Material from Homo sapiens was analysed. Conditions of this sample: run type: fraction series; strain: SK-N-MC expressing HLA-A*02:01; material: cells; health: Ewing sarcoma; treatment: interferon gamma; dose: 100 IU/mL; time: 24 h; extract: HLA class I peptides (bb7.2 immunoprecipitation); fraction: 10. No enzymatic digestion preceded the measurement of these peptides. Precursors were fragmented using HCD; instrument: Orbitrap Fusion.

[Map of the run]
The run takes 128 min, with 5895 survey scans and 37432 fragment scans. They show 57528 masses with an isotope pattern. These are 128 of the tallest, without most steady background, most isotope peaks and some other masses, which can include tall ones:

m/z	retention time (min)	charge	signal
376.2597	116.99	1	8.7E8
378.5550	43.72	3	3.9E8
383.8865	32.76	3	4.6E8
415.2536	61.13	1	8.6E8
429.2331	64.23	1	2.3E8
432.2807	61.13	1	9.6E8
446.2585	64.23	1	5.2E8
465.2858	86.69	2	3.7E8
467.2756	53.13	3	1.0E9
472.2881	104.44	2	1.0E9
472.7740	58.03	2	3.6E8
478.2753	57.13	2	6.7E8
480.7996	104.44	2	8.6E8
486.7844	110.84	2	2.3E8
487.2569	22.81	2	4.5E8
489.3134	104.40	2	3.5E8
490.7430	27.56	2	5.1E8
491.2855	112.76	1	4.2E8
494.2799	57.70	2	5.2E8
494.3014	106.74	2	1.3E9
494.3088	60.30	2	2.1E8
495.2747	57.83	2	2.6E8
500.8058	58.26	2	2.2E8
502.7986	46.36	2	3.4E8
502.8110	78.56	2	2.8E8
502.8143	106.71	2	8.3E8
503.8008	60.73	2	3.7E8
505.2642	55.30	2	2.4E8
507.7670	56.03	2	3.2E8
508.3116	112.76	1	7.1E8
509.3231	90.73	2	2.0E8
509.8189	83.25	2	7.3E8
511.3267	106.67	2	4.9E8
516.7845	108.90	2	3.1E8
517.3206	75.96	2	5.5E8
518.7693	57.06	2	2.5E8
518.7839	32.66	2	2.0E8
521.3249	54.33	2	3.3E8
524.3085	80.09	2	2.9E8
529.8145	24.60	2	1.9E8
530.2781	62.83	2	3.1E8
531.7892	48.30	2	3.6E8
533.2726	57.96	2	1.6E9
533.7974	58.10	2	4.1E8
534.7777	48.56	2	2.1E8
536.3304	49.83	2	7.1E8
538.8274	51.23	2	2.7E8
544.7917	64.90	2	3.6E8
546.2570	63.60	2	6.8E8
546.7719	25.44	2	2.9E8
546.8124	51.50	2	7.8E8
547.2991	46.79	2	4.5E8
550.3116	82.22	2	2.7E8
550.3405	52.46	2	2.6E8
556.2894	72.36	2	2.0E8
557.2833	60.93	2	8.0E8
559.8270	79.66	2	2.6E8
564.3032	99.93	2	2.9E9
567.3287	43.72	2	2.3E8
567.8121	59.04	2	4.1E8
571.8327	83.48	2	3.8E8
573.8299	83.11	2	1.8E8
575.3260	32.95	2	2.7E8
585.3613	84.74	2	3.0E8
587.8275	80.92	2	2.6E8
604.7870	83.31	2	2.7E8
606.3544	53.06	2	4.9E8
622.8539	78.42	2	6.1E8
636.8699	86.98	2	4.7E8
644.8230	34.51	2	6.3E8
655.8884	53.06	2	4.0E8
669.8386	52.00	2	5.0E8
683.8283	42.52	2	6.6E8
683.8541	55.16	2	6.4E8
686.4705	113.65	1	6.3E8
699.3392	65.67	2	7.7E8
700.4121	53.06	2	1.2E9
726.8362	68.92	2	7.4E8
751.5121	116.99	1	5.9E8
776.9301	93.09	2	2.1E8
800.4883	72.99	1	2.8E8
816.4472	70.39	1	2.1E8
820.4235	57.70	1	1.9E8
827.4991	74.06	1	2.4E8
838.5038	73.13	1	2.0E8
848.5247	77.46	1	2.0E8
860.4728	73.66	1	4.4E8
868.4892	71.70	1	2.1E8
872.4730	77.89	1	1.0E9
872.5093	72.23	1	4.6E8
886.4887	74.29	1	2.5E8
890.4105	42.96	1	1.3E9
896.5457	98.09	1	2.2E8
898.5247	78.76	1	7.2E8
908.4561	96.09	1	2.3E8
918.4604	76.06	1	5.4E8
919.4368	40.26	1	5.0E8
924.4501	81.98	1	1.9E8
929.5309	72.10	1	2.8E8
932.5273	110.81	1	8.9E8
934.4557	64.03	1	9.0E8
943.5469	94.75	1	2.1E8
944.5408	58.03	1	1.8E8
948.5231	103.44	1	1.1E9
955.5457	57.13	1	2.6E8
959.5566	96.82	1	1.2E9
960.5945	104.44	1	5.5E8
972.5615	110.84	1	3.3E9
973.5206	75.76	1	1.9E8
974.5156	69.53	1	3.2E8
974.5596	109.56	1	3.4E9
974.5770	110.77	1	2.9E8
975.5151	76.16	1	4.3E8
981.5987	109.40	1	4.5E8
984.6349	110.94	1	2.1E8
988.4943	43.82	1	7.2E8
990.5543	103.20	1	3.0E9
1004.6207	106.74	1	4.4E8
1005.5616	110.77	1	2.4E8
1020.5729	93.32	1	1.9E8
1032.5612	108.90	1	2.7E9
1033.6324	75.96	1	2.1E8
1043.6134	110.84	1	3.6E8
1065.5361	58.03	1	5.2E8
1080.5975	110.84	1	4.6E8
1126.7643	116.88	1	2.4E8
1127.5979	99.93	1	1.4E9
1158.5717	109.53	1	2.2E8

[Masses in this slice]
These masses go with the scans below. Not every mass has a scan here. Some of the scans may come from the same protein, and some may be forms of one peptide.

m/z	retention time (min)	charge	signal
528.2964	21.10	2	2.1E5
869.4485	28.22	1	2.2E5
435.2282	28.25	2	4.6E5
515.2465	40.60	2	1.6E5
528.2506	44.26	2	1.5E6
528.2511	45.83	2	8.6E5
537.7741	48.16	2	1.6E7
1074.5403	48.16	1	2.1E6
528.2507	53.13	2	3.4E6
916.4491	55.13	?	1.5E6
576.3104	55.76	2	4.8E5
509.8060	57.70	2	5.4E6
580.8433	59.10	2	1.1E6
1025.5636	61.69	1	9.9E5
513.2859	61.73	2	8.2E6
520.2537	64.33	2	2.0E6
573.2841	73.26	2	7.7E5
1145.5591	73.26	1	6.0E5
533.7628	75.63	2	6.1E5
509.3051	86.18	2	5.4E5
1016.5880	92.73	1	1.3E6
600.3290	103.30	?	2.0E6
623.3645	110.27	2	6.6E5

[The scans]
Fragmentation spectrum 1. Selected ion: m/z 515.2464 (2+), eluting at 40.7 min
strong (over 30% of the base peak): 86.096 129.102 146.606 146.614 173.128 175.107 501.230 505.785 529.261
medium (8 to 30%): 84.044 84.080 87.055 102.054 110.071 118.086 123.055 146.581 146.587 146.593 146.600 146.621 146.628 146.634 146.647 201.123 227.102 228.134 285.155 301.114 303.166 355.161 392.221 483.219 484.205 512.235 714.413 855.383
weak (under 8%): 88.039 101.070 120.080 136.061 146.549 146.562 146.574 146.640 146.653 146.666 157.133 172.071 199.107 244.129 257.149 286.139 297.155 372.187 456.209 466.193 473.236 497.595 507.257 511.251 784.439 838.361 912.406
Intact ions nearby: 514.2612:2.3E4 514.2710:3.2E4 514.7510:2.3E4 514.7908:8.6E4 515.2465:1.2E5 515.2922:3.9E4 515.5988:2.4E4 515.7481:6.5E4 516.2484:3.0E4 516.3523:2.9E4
Rank 1: SLNGEPEQGV 99%
Ions assigned: {"y5": 529.261, "b5": 501.230, "imm L/I": 86.096, "a2": 173.128, "y2": 175.107, "y1": 118.086, "imm E-18": 84.044, "int EP": 227.102, "b4-17": 355.161, "b5-18": 483.219, "y3-18": 285.155, "b2": 201.123, "b8": 855.383, "y5-17": 512.235, "imm N": 87.055, "b5-17": 484.205, "int NGE": 301.114, "imm E": 102.054, "y3": 303.166, "int LN": 228.134, "int NG": 172.071, "imm Q": 101.070, "y3-17": 286.139, "b9": 912.406, "int EP-28": 199.107, "b8-17": 838.361, "a5": 473.236, "b4": 372.187, "y5-18": 511.251, "b3-18": 297.155}

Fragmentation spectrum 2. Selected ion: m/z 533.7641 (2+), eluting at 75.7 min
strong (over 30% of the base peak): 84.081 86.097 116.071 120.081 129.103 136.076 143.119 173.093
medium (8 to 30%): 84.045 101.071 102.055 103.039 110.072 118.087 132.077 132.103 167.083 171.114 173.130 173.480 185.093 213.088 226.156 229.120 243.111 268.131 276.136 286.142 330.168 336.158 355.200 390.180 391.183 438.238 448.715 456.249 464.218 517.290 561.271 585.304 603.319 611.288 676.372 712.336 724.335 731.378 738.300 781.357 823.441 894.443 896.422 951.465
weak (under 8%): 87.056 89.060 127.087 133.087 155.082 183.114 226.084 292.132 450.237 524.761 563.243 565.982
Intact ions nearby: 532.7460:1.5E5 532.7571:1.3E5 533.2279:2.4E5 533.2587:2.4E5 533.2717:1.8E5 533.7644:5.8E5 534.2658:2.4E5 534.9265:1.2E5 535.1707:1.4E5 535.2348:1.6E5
Rank 1: GLPSTFQYGP 99%
Ions assigned: {"y1": 116.071, "imm L/I": 86.097, "y2": 173.093, "imm Y": 136.076, "a2": 143.119, "imm F": 120.081, "y3": 336.158, "y4": 464.218, "imm Q-17": 84.045, "int PSTFQ": 561.271, "y8": 896.422, "int PST-18": 268.131, "y5": 611.288, "b6": 603.319, "int PS": 185.093, "b9": 951.465, "int PSTFQY": 724.335, "y7-18": 781.357, "b2": 171.114, "b8": 894.443, "imm Q": 101.071, "int FQ": 276.136, "b6-18": 585.304, "b7": 731.378, "y6": 712.336, "int PS-18": 167.083, "int PST": 286.142, "b5-18": 438.238, "b4": 355.200, "b5": 456.249, "precursor-18^2+": 524.761, "int QY": 292.132, "y2-18": 155.082}

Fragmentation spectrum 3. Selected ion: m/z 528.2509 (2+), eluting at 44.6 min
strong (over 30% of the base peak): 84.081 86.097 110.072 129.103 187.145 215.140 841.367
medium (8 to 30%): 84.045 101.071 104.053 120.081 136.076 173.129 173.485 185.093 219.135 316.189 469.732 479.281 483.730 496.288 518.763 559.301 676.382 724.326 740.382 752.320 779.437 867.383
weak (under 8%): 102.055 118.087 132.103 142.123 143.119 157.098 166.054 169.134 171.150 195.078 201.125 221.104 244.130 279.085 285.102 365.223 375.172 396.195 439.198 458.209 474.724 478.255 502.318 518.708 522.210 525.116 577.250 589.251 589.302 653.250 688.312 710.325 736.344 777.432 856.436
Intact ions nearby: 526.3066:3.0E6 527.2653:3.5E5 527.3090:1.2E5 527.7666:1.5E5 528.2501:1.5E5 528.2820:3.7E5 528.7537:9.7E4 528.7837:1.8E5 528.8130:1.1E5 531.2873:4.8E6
Rank 1: TIMDKM(ox)MVA 85%; alternatively TIMDKMM(ox)VA 10%
Ions assigned (first sequence): {"a2": 187.145, "imm L/I": 86.097, "y7": 841.367, "imm K-17": 84.081, "b2": 215.140, "b8^2+": 483.730, "b7": 867.383, "imm M": 104.053, "b6": 736.344, "y6": 710.325, "int MDKM(ox)": 522.210, "b5": 589.302, "int MDK": 375.172, "b8-18^2+": 474.724}

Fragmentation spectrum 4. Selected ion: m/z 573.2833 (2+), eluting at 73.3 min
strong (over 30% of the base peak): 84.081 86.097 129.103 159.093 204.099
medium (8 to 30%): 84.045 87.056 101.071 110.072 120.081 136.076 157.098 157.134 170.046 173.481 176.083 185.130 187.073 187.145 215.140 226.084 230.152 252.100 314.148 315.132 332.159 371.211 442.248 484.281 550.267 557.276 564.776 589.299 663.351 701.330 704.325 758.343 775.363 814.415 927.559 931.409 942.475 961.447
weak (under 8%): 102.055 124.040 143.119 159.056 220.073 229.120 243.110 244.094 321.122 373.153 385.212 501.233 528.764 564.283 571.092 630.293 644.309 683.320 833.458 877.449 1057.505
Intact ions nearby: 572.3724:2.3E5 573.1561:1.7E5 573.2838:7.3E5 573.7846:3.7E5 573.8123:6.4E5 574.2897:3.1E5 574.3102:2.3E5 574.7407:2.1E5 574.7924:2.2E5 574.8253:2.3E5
Rank 1: ALWADSGIQNA 99%
Ions assigned: {"imm L/I": 86.097, "imm W": 159.093, "y2": 204.099, "a2": 157.134, "b9": 942.475, "imm Q-17": 84.045, "b8": 814.415, "y2-17": 187.073, "b3": 371.211, "y3": 332.159, "imm Q": 101.071, "b2": 185.130, "y8": 775.363, "y9": 961.447, "b5": 557.276, "b4": 442.248, "y3-18": 314.148, "precursor-17^2+": 564.776, "b7": 701.330, "imm N": 87.056, "y7": 704.325, "y8-17": 758.343, "y6": 589.299, "y3-17": 315.132, "y10-17": 1057.505, "b6": 644.309, "b7-18": 683.320, "precursor-18^2+": 564.283, "int WAD": 373.153, "int QN": 243.110}

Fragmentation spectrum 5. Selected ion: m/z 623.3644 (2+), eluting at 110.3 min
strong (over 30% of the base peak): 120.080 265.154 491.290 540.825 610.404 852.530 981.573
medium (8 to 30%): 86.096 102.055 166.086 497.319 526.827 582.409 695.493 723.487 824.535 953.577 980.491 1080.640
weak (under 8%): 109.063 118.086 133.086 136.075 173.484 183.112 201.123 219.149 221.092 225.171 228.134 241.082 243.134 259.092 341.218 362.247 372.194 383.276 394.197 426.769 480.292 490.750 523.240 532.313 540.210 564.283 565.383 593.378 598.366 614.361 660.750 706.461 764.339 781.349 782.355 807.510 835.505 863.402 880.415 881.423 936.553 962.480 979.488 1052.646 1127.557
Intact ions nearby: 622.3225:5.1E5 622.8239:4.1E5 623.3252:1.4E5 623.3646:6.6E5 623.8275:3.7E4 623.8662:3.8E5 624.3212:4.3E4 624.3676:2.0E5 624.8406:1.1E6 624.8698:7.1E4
Rank 1: RLINLLEEVF 99%
Ions assigned: {"b8": 981.573, "b9^2+": 540.825, "imm F": 120.080, "b7": 852.530, "y2": 265.154, "b8^2+": 491.290, "b5": 610.404, "b6": 723.487, "b9": 1080.640, "a8": 953.577, "y1": 166.086, "b4": 497.319, "a7": 824.535, "a5": 582.409, "imm L/I": 86.096, "imm E": 102.055, "a6": 695.493, "int EE": 259.092, "a9": 1052.646, "b6^2+": 362.247, "int EE-18": 241.082, "b7^2+": 426.769, "b7-17": 835.505, "b4-17": 480.292, "y3": 394.197, "int LE": 243.134, "int LIN": 341.218, "b9-17^2+": 532.313, "b3": 383.276, "precursor-18^2+": 614.361, "b5-17": 593.378, "int IN": 228.134, "b6-17": 706.461, "y4": 523.240}

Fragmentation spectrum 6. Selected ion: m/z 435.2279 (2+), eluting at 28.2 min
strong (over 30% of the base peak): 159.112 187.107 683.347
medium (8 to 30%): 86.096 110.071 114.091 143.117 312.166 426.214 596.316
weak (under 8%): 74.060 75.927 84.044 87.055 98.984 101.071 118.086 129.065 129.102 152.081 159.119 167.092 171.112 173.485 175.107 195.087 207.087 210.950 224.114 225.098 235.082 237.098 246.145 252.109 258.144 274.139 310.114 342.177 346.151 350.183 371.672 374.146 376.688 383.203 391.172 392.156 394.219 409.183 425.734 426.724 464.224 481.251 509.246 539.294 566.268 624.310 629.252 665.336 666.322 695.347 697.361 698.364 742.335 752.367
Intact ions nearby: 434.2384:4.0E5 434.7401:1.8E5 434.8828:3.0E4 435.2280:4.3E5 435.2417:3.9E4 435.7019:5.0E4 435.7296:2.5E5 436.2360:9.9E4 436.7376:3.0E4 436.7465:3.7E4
Rank 1: SVSGINHGV 99%
Ions assigned: {"a2": 159.112, "y7": 683.347, "b2": 187.107, "imm H": 110.071, "imm L/I": 86.096, "y3": 312.166, "y6": 596.316, "int GI-28": 143.117, "y4": 426.214, "imm N": 87.055, "y7^2+": 342.177, "y2": 175.107, "int NH": 252.109, "y7-17": 666.322, "int HG": 195.087, "int GI": 171.112, "y1": 118.086, "b3": 274.139, "y7-18": 665.336, "b7": 695.347, "b8": 752.367, "y4-17": 409.183, "y5": 539.294, "b8^2+": 376.688, "int SGI": 258.144, "int HG-28": 167.092, "int NH-28": 224.114, "a3": 246.145}

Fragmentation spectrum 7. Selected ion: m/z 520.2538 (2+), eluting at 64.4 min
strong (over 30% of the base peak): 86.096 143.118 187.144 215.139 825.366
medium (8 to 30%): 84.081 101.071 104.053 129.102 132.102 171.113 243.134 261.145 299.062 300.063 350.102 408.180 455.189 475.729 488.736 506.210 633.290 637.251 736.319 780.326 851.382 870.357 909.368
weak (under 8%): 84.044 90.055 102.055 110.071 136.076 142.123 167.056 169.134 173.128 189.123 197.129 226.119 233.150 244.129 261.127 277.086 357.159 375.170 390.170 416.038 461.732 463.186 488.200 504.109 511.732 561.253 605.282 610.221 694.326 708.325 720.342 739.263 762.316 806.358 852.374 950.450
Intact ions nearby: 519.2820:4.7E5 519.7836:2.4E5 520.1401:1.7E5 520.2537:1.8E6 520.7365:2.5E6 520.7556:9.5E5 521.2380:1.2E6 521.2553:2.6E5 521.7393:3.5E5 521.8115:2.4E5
Relative to scan 3, this peptide measures about 15.99 Da lighter. The peaks in common include scan 3's b2. Shifted by that mass, divided by the ion's charge: scan 3's b6 to 720.342, b7 to 851.382, b8^2+ to 475.729, y6 to 694.326, y7 to 825.366.
Rank 1: TIMDKMMVA 99%
Ions assigned: {"a2": 187.144, "y7": 825.366, "imm L/I": 86.096, "b2": 215.139, "y2-18": 171.113, "b7": 851.382, "int MDKM": 506.210, "b8^2+": 475.729, "imm K-17": 84.081, "imm M": 104.053, "int MDK": 375.170, "y2": 189.123, "b2-18": 197.129, "y6": 694.326, "b8": 950.450, "y1": 90.055, "b6": 720.342, "int DK": 244.129}

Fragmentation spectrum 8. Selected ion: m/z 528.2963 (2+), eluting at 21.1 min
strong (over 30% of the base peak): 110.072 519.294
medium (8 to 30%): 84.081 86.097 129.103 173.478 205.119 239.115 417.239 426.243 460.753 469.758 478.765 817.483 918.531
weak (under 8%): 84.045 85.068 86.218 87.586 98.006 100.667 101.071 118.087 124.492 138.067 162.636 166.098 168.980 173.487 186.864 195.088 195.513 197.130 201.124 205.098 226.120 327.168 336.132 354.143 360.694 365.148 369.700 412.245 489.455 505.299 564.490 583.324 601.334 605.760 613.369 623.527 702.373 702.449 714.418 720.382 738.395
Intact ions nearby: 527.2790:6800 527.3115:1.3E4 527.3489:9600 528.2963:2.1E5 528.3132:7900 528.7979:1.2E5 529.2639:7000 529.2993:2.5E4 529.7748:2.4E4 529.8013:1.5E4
Rank 1: HTDKKQISV 99%
Ions assigned: {"imm H": 110.072, "precursor-18^2+": 519.294, "b7^2+": 426.243, "b2": 239.115, "imm K-17": 84.081, "b7-18^2+": 417.239, "imm L/I": 86.097, "b8^2+": 469.758, "y2": 205.119, "y8": 918.531, "b8-18^2+": 460.753, "y7": 817.483, "b6-18": 720.382, "b6-18^2+": 360.694, "b6^2+": 369.700, "y6": 702.449, "y1": 118.087, "b3": 354.143, "b6": 738.395, "imm Q-17": 84.045, "int IS": 201.124, "imm Q": 101.071, "b3-18": 336.132}

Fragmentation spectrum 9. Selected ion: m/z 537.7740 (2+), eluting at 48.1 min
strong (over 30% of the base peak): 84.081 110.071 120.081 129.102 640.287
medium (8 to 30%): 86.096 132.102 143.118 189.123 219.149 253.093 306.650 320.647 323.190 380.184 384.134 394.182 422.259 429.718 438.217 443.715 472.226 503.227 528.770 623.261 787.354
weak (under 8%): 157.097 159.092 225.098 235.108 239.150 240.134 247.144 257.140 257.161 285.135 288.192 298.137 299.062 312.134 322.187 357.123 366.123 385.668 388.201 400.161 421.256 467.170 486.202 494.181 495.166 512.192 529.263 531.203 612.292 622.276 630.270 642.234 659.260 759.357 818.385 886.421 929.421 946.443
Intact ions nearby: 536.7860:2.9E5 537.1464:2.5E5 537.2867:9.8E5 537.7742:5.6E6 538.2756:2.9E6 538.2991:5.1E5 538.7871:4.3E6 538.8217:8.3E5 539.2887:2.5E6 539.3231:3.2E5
Rank 1: KQMDHFVGL 99%
Ions assigned: {"imm F": 120.081, "b5": 640.287, "imm K-17": 84.081, "int VG-28": 129.102, "imm H": 110.071, "b7^2+": 443.715, "b6^2+": 394.182, "b6": 787.354, "b5^2+": 320.647, "y2": 189.123, "imm L/I": 86.096, "int MDH": 384.134, "y1": 132.102, "b5-17": 623.261, "b4": 503.227, "b8^2+": 472.226, "int FV-28": 219.149, "int DH": 253.093, "precursor-18^2+": 528.770, "b2-17": 240.134, "precursor-17^2+": 529.263, "b7": 886.421, "int MDHF": 531.203, "y8": 946.443, "b3": 388.201, "b2-18": 239.150, "b5-18": 622.276, "y3": 288.192, "b2": 257.161, "int DHF": 400.161, "b4-17": 486.202, "y7": 818.385, "int HF": 285.135, "int DH-28": 225.098, "b6-17^2+": 385.668, "a5": 612.292, "int VG": 157.097, "b5-17^2+": 312.134, "int QMDH": 512.192, "int FV": 247.144, "y8-17": 929.421, "int HF-28": 257.140, "a6": 759.357}

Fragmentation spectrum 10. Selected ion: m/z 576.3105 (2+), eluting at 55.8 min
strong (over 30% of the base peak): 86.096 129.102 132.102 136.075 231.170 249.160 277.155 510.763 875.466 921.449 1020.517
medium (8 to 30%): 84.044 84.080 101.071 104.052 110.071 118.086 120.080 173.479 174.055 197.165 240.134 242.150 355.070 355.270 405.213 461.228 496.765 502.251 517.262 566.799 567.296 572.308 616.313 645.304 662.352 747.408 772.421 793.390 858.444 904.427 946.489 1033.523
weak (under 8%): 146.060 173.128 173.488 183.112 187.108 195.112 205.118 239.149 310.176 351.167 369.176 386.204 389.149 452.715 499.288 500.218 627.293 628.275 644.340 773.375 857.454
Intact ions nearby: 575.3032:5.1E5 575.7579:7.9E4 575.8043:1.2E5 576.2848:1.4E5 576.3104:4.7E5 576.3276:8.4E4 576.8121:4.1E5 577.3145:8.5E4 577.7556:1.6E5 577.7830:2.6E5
Rank 1: YLQKEMQVI 99%
Ions assigned: {"imm Y": 136.075, "b8^2+": 510.763, "b7": 921.449, "a2": 249.160, "imm L/I": 86.096, "y1": 132.102, "y7": 875.466, "y2": 231.170, "b2": 277.155, "b8": 1020.517, "imm K-17": 84.080, "b7^2+": 461.228, "b6": 793.390, "imm Q": 101.071, "b3": 405.213, "y6": 747.408, "imm E-18": 84.044, "b5": 662.352, "b8-17^2+": 502.251, "b7-17": 904.427, "y7-17": 858.444, "imm M": 104.052, "int LQ": 242.150, "b5-18": 644.340, "y7-18": 857.454, "b7-17^2+": 452.715, "int QKE": 386.204, "int EMQ": 389.149, "int LQKE": 499.288}

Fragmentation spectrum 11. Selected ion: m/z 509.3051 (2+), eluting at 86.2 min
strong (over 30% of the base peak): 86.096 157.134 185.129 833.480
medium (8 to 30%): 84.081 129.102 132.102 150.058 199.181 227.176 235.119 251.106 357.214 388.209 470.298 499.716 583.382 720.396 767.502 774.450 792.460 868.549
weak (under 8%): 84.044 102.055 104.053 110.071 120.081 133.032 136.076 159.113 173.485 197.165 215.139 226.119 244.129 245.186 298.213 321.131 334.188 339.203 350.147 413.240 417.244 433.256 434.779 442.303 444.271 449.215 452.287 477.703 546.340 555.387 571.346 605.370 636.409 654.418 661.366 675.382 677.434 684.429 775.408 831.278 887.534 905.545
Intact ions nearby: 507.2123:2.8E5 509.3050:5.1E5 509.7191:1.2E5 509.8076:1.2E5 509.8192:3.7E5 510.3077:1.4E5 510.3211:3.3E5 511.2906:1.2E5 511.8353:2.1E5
Rank 1: AILDKLITM 99%
Ions assigned: {"imm L/I": 86.096, "a2": 157.134, "y7": 833.480, "b2": 185.129, "imm K-17": 84.081, "y2": 251.106, "y1": 150.058, "int ILDK": 470.298, "b7": 767.502, "y6": 720.396, "b8": 868.549, "int LDK": 357.214, "b6": 654.418, "b3": 298.213, "imm M": 104.053, "int DK": 244.129, "y7^2+": 417.244, "b6-18": 636.409, "y5": 605.370, "int IT": 215.139, "b8^2+": 434.779, "b4": 413.240}
Looks chimeric with: ILDPHVVLL/2 at m/z 509.82, with y1 132.102, b2 227.176, y2 245.186, b6 675.382, y6 677.434, b7 774.450, y7 792.460, b8 887.534, y8 905.545

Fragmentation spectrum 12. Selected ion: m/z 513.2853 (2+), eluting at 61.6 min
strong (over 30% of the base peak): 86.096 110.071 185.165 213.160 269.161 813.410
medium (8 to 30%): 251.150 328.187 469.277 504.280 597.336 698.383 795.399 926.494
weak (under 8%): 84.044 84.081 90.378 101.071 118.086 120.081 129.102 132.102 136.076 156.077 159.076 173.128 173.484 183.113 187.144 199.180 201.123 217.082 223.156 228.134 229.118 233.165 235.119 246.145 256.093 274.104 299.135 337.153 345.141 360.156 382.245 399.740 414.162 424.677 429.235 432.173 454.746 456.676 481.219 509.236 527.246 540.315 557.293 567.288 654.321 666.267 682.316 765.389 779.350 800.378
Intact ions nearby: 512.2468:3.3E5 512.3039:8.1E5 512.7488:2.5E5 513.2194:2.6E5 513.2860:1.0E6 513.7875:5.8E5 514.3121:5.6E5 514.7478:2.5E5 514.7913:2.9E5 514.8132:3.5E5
Rank 1: VLDTGASIHL 99%
Ions assigned: {"y8": 813.410, "imm L/I": 86.096, "a2": 185.165, "y2": 269.161, "b2": 213.160, "imm H": 110.071, "y7": 698.383, "precursor-18^2+": 504.280, "y6": 597.336, "y9": 926.494, "y2-18": 251.150, "y8-18": 795.399, "b3": 328.187, "y4": 469.277, "b4": 429.235, "int LD": 229.118, "y5": 540.315, "int DT": 217.082, "int SI": 201.123, "y3": 382.245, "int DTG-18": 256.093, "int SI-18": 183.113, "int SI-28": 173.128, "int TG": 159.076, "y9-18^2+": 454.746, "y1": 132.102, "int DTGA": 345.141, "int DTG": 274.104, "b6": 557.293}

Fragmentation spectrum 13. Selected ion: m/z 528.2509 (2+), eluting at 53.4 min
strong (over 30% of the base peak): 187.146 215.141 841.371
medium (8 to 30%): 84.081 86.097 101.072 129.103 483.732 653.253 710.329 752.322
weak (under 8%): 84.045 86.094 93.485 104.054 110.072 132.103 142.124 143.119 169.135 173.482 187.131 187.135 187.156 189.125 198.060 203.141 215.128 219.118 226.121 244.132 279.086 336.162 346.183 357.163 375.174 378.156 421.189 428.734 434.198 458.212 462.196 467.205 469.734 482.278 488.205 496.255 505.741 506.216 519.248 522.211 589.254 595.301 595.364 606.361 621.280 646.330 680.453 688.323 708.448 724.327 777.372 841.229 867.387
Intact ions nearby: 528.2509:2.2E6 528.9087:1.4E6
The same precursor as scan 3, but 9 min later. A modification may sit on another residue here, which would move the fragments between the two sites. Recurring here: that scan's b2, b7, b8^2+, y6 and y7.
Rank 1: TIMDKMM(ox)VA 90%; alternatively TIMDKM(ox)MVA 10%
Ions assigned (first sequence): {"a2": 187.146, "y7": 841.371, "b2": 215.141, "imm L/I": 86.097, "y6": 710.329, "b8^2+": 483.732, "imm K-17": 84.081, "b7": 867.387, "int MDKM": 506.216, "y7-64": 777.372, "y2": 189.125, "int MM(ox)": 279.086, "int MDK": 375.174, "imm M": 104.054, "int DK": 244.132, "y7^2+": 421.189, "y5": 595.301, "b7^2+": 434.198, "int MM(ox)V": 378.156, "int DKMM(ox)": 522.211, "y3": 336.162, "precursor-64^2+": 496.255, "b3": 346.183, "y4": 467.205, "y6-64": 646.330, "precursor-18^2+": 519.248}

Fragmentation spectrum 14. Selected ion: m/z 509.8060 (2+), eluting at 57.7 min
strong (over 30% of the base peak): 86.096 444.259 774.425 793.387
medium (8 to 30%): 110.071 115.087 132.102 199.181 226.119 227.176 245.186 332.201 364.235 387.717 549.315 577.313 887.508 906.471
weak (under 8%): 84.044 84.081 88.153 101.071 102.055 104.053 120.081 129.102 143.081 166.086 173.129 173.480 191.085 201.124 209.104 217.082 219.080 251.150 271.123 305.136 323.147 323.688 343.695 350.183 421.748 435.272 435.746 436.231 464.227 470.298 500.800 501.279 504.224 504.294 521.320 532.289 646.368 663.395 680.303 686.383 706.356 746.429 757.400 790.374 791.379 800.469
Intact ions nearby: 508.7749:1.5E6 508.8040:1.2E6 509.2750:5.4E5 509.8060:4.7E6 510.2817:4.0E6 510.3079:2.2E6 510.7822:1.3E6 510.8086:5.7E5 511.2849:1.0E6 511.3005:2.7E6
Rank 1: ILHANPQLL 99%
Ions assigned: {"imm L/I": 86.096, "b8^2+": 444.259, "b7": 774.425, "b5": 549.315, "a2": 199.181, "b2": 227.176, "b7^2+": 387.717, "y2": 245.186, "imm H": 110.071, "y1": 132.102, "b3": 364.235, "b8": 887.508, "int PQ": 226.119, "imm Q-17": 84.044, "b5-17": 532.289, "b4": 435.272, "b8-17^2+": 435.746, "int HAN": 323.147, "int HA": 209.104, "y4": 470.298, "a5": 521.320, "precursor-18^2+": 500.800, "b6": 646.368, "int LHAN": 436.231, "int LH": 251.150, "imm Q": 101.071, "a7": 746.429, "b7-17": 757.400, "b6^2+": 323.688}

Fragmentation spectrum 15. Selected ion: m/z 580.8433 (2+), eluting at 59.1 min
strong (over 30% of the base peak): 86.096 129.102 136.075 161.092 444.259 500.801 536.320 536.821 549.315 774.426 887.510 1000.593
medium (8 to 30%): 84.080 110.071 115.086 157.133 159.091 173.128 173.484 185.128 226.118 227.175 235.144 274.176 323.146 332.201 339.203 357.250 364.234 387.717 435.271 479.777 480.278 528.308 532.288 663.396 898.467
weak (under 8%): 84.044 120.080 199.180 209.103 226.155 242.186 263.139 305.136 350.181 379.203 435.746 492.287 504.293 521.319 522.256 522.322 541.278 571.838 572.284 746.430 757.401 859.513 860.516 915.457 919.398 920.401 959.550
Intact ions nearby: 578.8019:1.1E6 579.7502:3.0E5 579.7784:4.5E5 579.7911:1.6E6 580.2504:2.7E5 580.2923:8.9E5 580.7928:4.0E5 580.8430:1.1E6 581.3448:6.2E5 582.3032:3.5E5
Relative to scan 14, the neutral mass is about 142.07 Da heavier. The peaks in common include scan 14's b2, b3, b4, b5, b7, b7^2+, b8 and b8^2+. Moved by the same mass: that scan's y1 to 274.176 (y3 here).
Rank 1: ILHANPQLLAA 99%
Ions assigned: {"b10^2+ 13C": 536.821, "b10^2+": 536.320, "imm L/I": 86.096, "b9^2+": 500.801, "b8": 887.510, "b8^2+": 444.259, "b5": 549.315, "y2": 161.092, "b7": 774.426, "b9": 1000.593, "b7^2+": 387.717, "int PQ": 226.118, "imm H": 110.071, "b3": 364.234, "int LA": 185.128, "b4": 435.271, "int HAN": 323.146, "b5-17": 532.288, "b2": 227.175, "y3": 274.176, "int LA-28": 157.133, "int PQL": 339.203, "imm Q-17": 84.044, "a2": 199.180, "int HA": 209.103, "b8-17^2+": 435.746, "precursor-18^2+": 571.838, "a8": 859.513, "a7": 746.430, "a5": 521.319, "b9-17^2+": 492.287, "b7-17^2+": 379.203, "b7-17": 757.401}

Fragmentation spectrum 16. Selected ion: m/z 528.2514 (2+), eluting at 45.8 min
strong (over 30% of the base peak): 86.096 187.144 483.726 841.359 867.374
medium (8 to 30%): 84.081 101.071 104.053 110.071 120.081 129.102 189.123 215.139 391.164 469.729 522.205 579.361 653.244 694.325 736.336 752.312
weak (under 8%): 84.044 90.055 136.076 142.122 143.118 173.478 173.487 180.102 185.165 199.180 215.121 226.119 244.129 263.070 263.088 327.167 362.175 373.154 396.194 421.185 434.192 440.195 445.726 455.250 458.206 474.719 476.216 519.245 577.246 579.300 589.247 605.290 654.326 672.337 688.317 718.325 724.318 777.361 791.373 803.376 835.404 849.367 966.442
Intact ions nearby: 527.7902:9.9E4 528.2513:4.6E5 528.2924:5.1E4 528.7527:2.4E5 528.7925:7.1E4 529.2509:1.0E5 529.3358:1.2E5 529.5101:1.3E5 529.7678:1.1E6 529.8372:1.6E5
The same precursor as scan 3. A modification may sit on another residue here, which would move the fragments between the two sites. Recurring here: that scan's b2, b6, b7, b8^2+ and y7.
Rank 1: TIM(ox)DKMMVA 99%
Ions assigned: {"a2": 187.144, "y7": 841.359, "b7": 867.374, "b8^2+": 483.726, "imm L/I": 86.096, "b2": 215.139, "y2": 189.123, "imm K-17": 84.081, "imm M": 104.053, "b6": 736.336, "int M(ox)DKM": 522.205, "int M(ox)DK": 391.164, "y6": 694.325, "y1": 90.055, "int M(ox)D": 263.070, "b8": 966.442, "b3": 362.175, "b5": 605.290, "b8-18^2+": 474.719, "b6-18": 718.325, "b7^2+": 434.192, "b7-64": 803.376, "y7-64": 777.361, "int DK": 244.129, "y7^2+": 421.185, "precursor-18^2+": 519.245, "b6-64": 672.337, "b7-18": 849.367, "int MM": 263.088, "y5": 579.300}

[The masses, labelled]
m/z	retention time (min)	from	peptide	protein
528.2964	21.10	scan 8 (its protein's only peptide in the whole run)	HTDKKQISV	GNL2 (rests on one peptide)
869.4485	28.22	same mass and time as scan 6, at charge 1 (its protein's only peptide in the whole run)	SVSGINHGV	AEBP1 (rests on one peptide)
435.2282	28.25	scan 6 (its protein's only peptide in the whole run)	SVSGINHGV	AEBP1 (rests on one peptide)
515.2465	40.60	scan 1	SLNGEPEQGV	NOMO1 (or a close relative)
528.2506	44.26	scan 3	TIMDKM(ox)MVA (site uncertain)	HNRNPU
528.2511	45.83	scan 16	TIM(ox)DKMMVA	HNRNPU
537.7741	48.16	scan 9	KQMDHFVGL	NF1
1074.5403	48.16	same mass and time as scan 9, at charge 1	KQMDHFVGL	NF1
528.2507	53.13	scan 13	TIMDKMM(ox)VA (site uncertain)	HNRNPU
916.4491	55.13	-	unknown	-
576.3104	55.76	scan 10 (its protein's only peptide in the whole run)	YLQKEMQVI	SLFN11 (rests on one peptide)
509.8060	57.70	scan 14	ILHANPQLL	EP300
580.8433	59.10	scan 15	ILHANPQLLAA	EP300
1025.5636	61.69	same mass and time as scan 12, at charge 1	VLDTGASIHL	EXO5
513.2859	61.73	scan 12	VLDTGASIHL	EXO5
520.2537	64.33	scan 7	TIMDKMMVA	HNRNPU
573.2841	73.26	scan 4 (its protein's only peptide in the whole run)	ALWADSGIQNA	GNA13 (rests on one peptide)
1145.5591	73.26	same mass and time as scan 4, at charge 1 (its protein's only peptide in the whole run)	ALWADSGIQNA	GNA13 (rests on one peptide)
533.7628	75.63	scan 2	GLPSTFQYGP	UBAP2L
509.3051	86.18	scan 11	AILDKLITM	NF1
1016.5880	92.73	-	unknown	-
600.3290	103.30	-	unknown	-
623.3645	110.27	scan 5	RLINLLEEVF	VIRMA

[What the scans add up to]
- Scans 9 and 11: 2 peptides of Neurofibromin (NF1, P21359). These scans cover residues 1973-1981 and 2372-2380 of its 2839 residues.
- Scans 14 and 15: 2 peptides of Histone acetyltransferase p300 (EP300, Q09472). These scans cover residues 2073-2083 of its 2414 residues.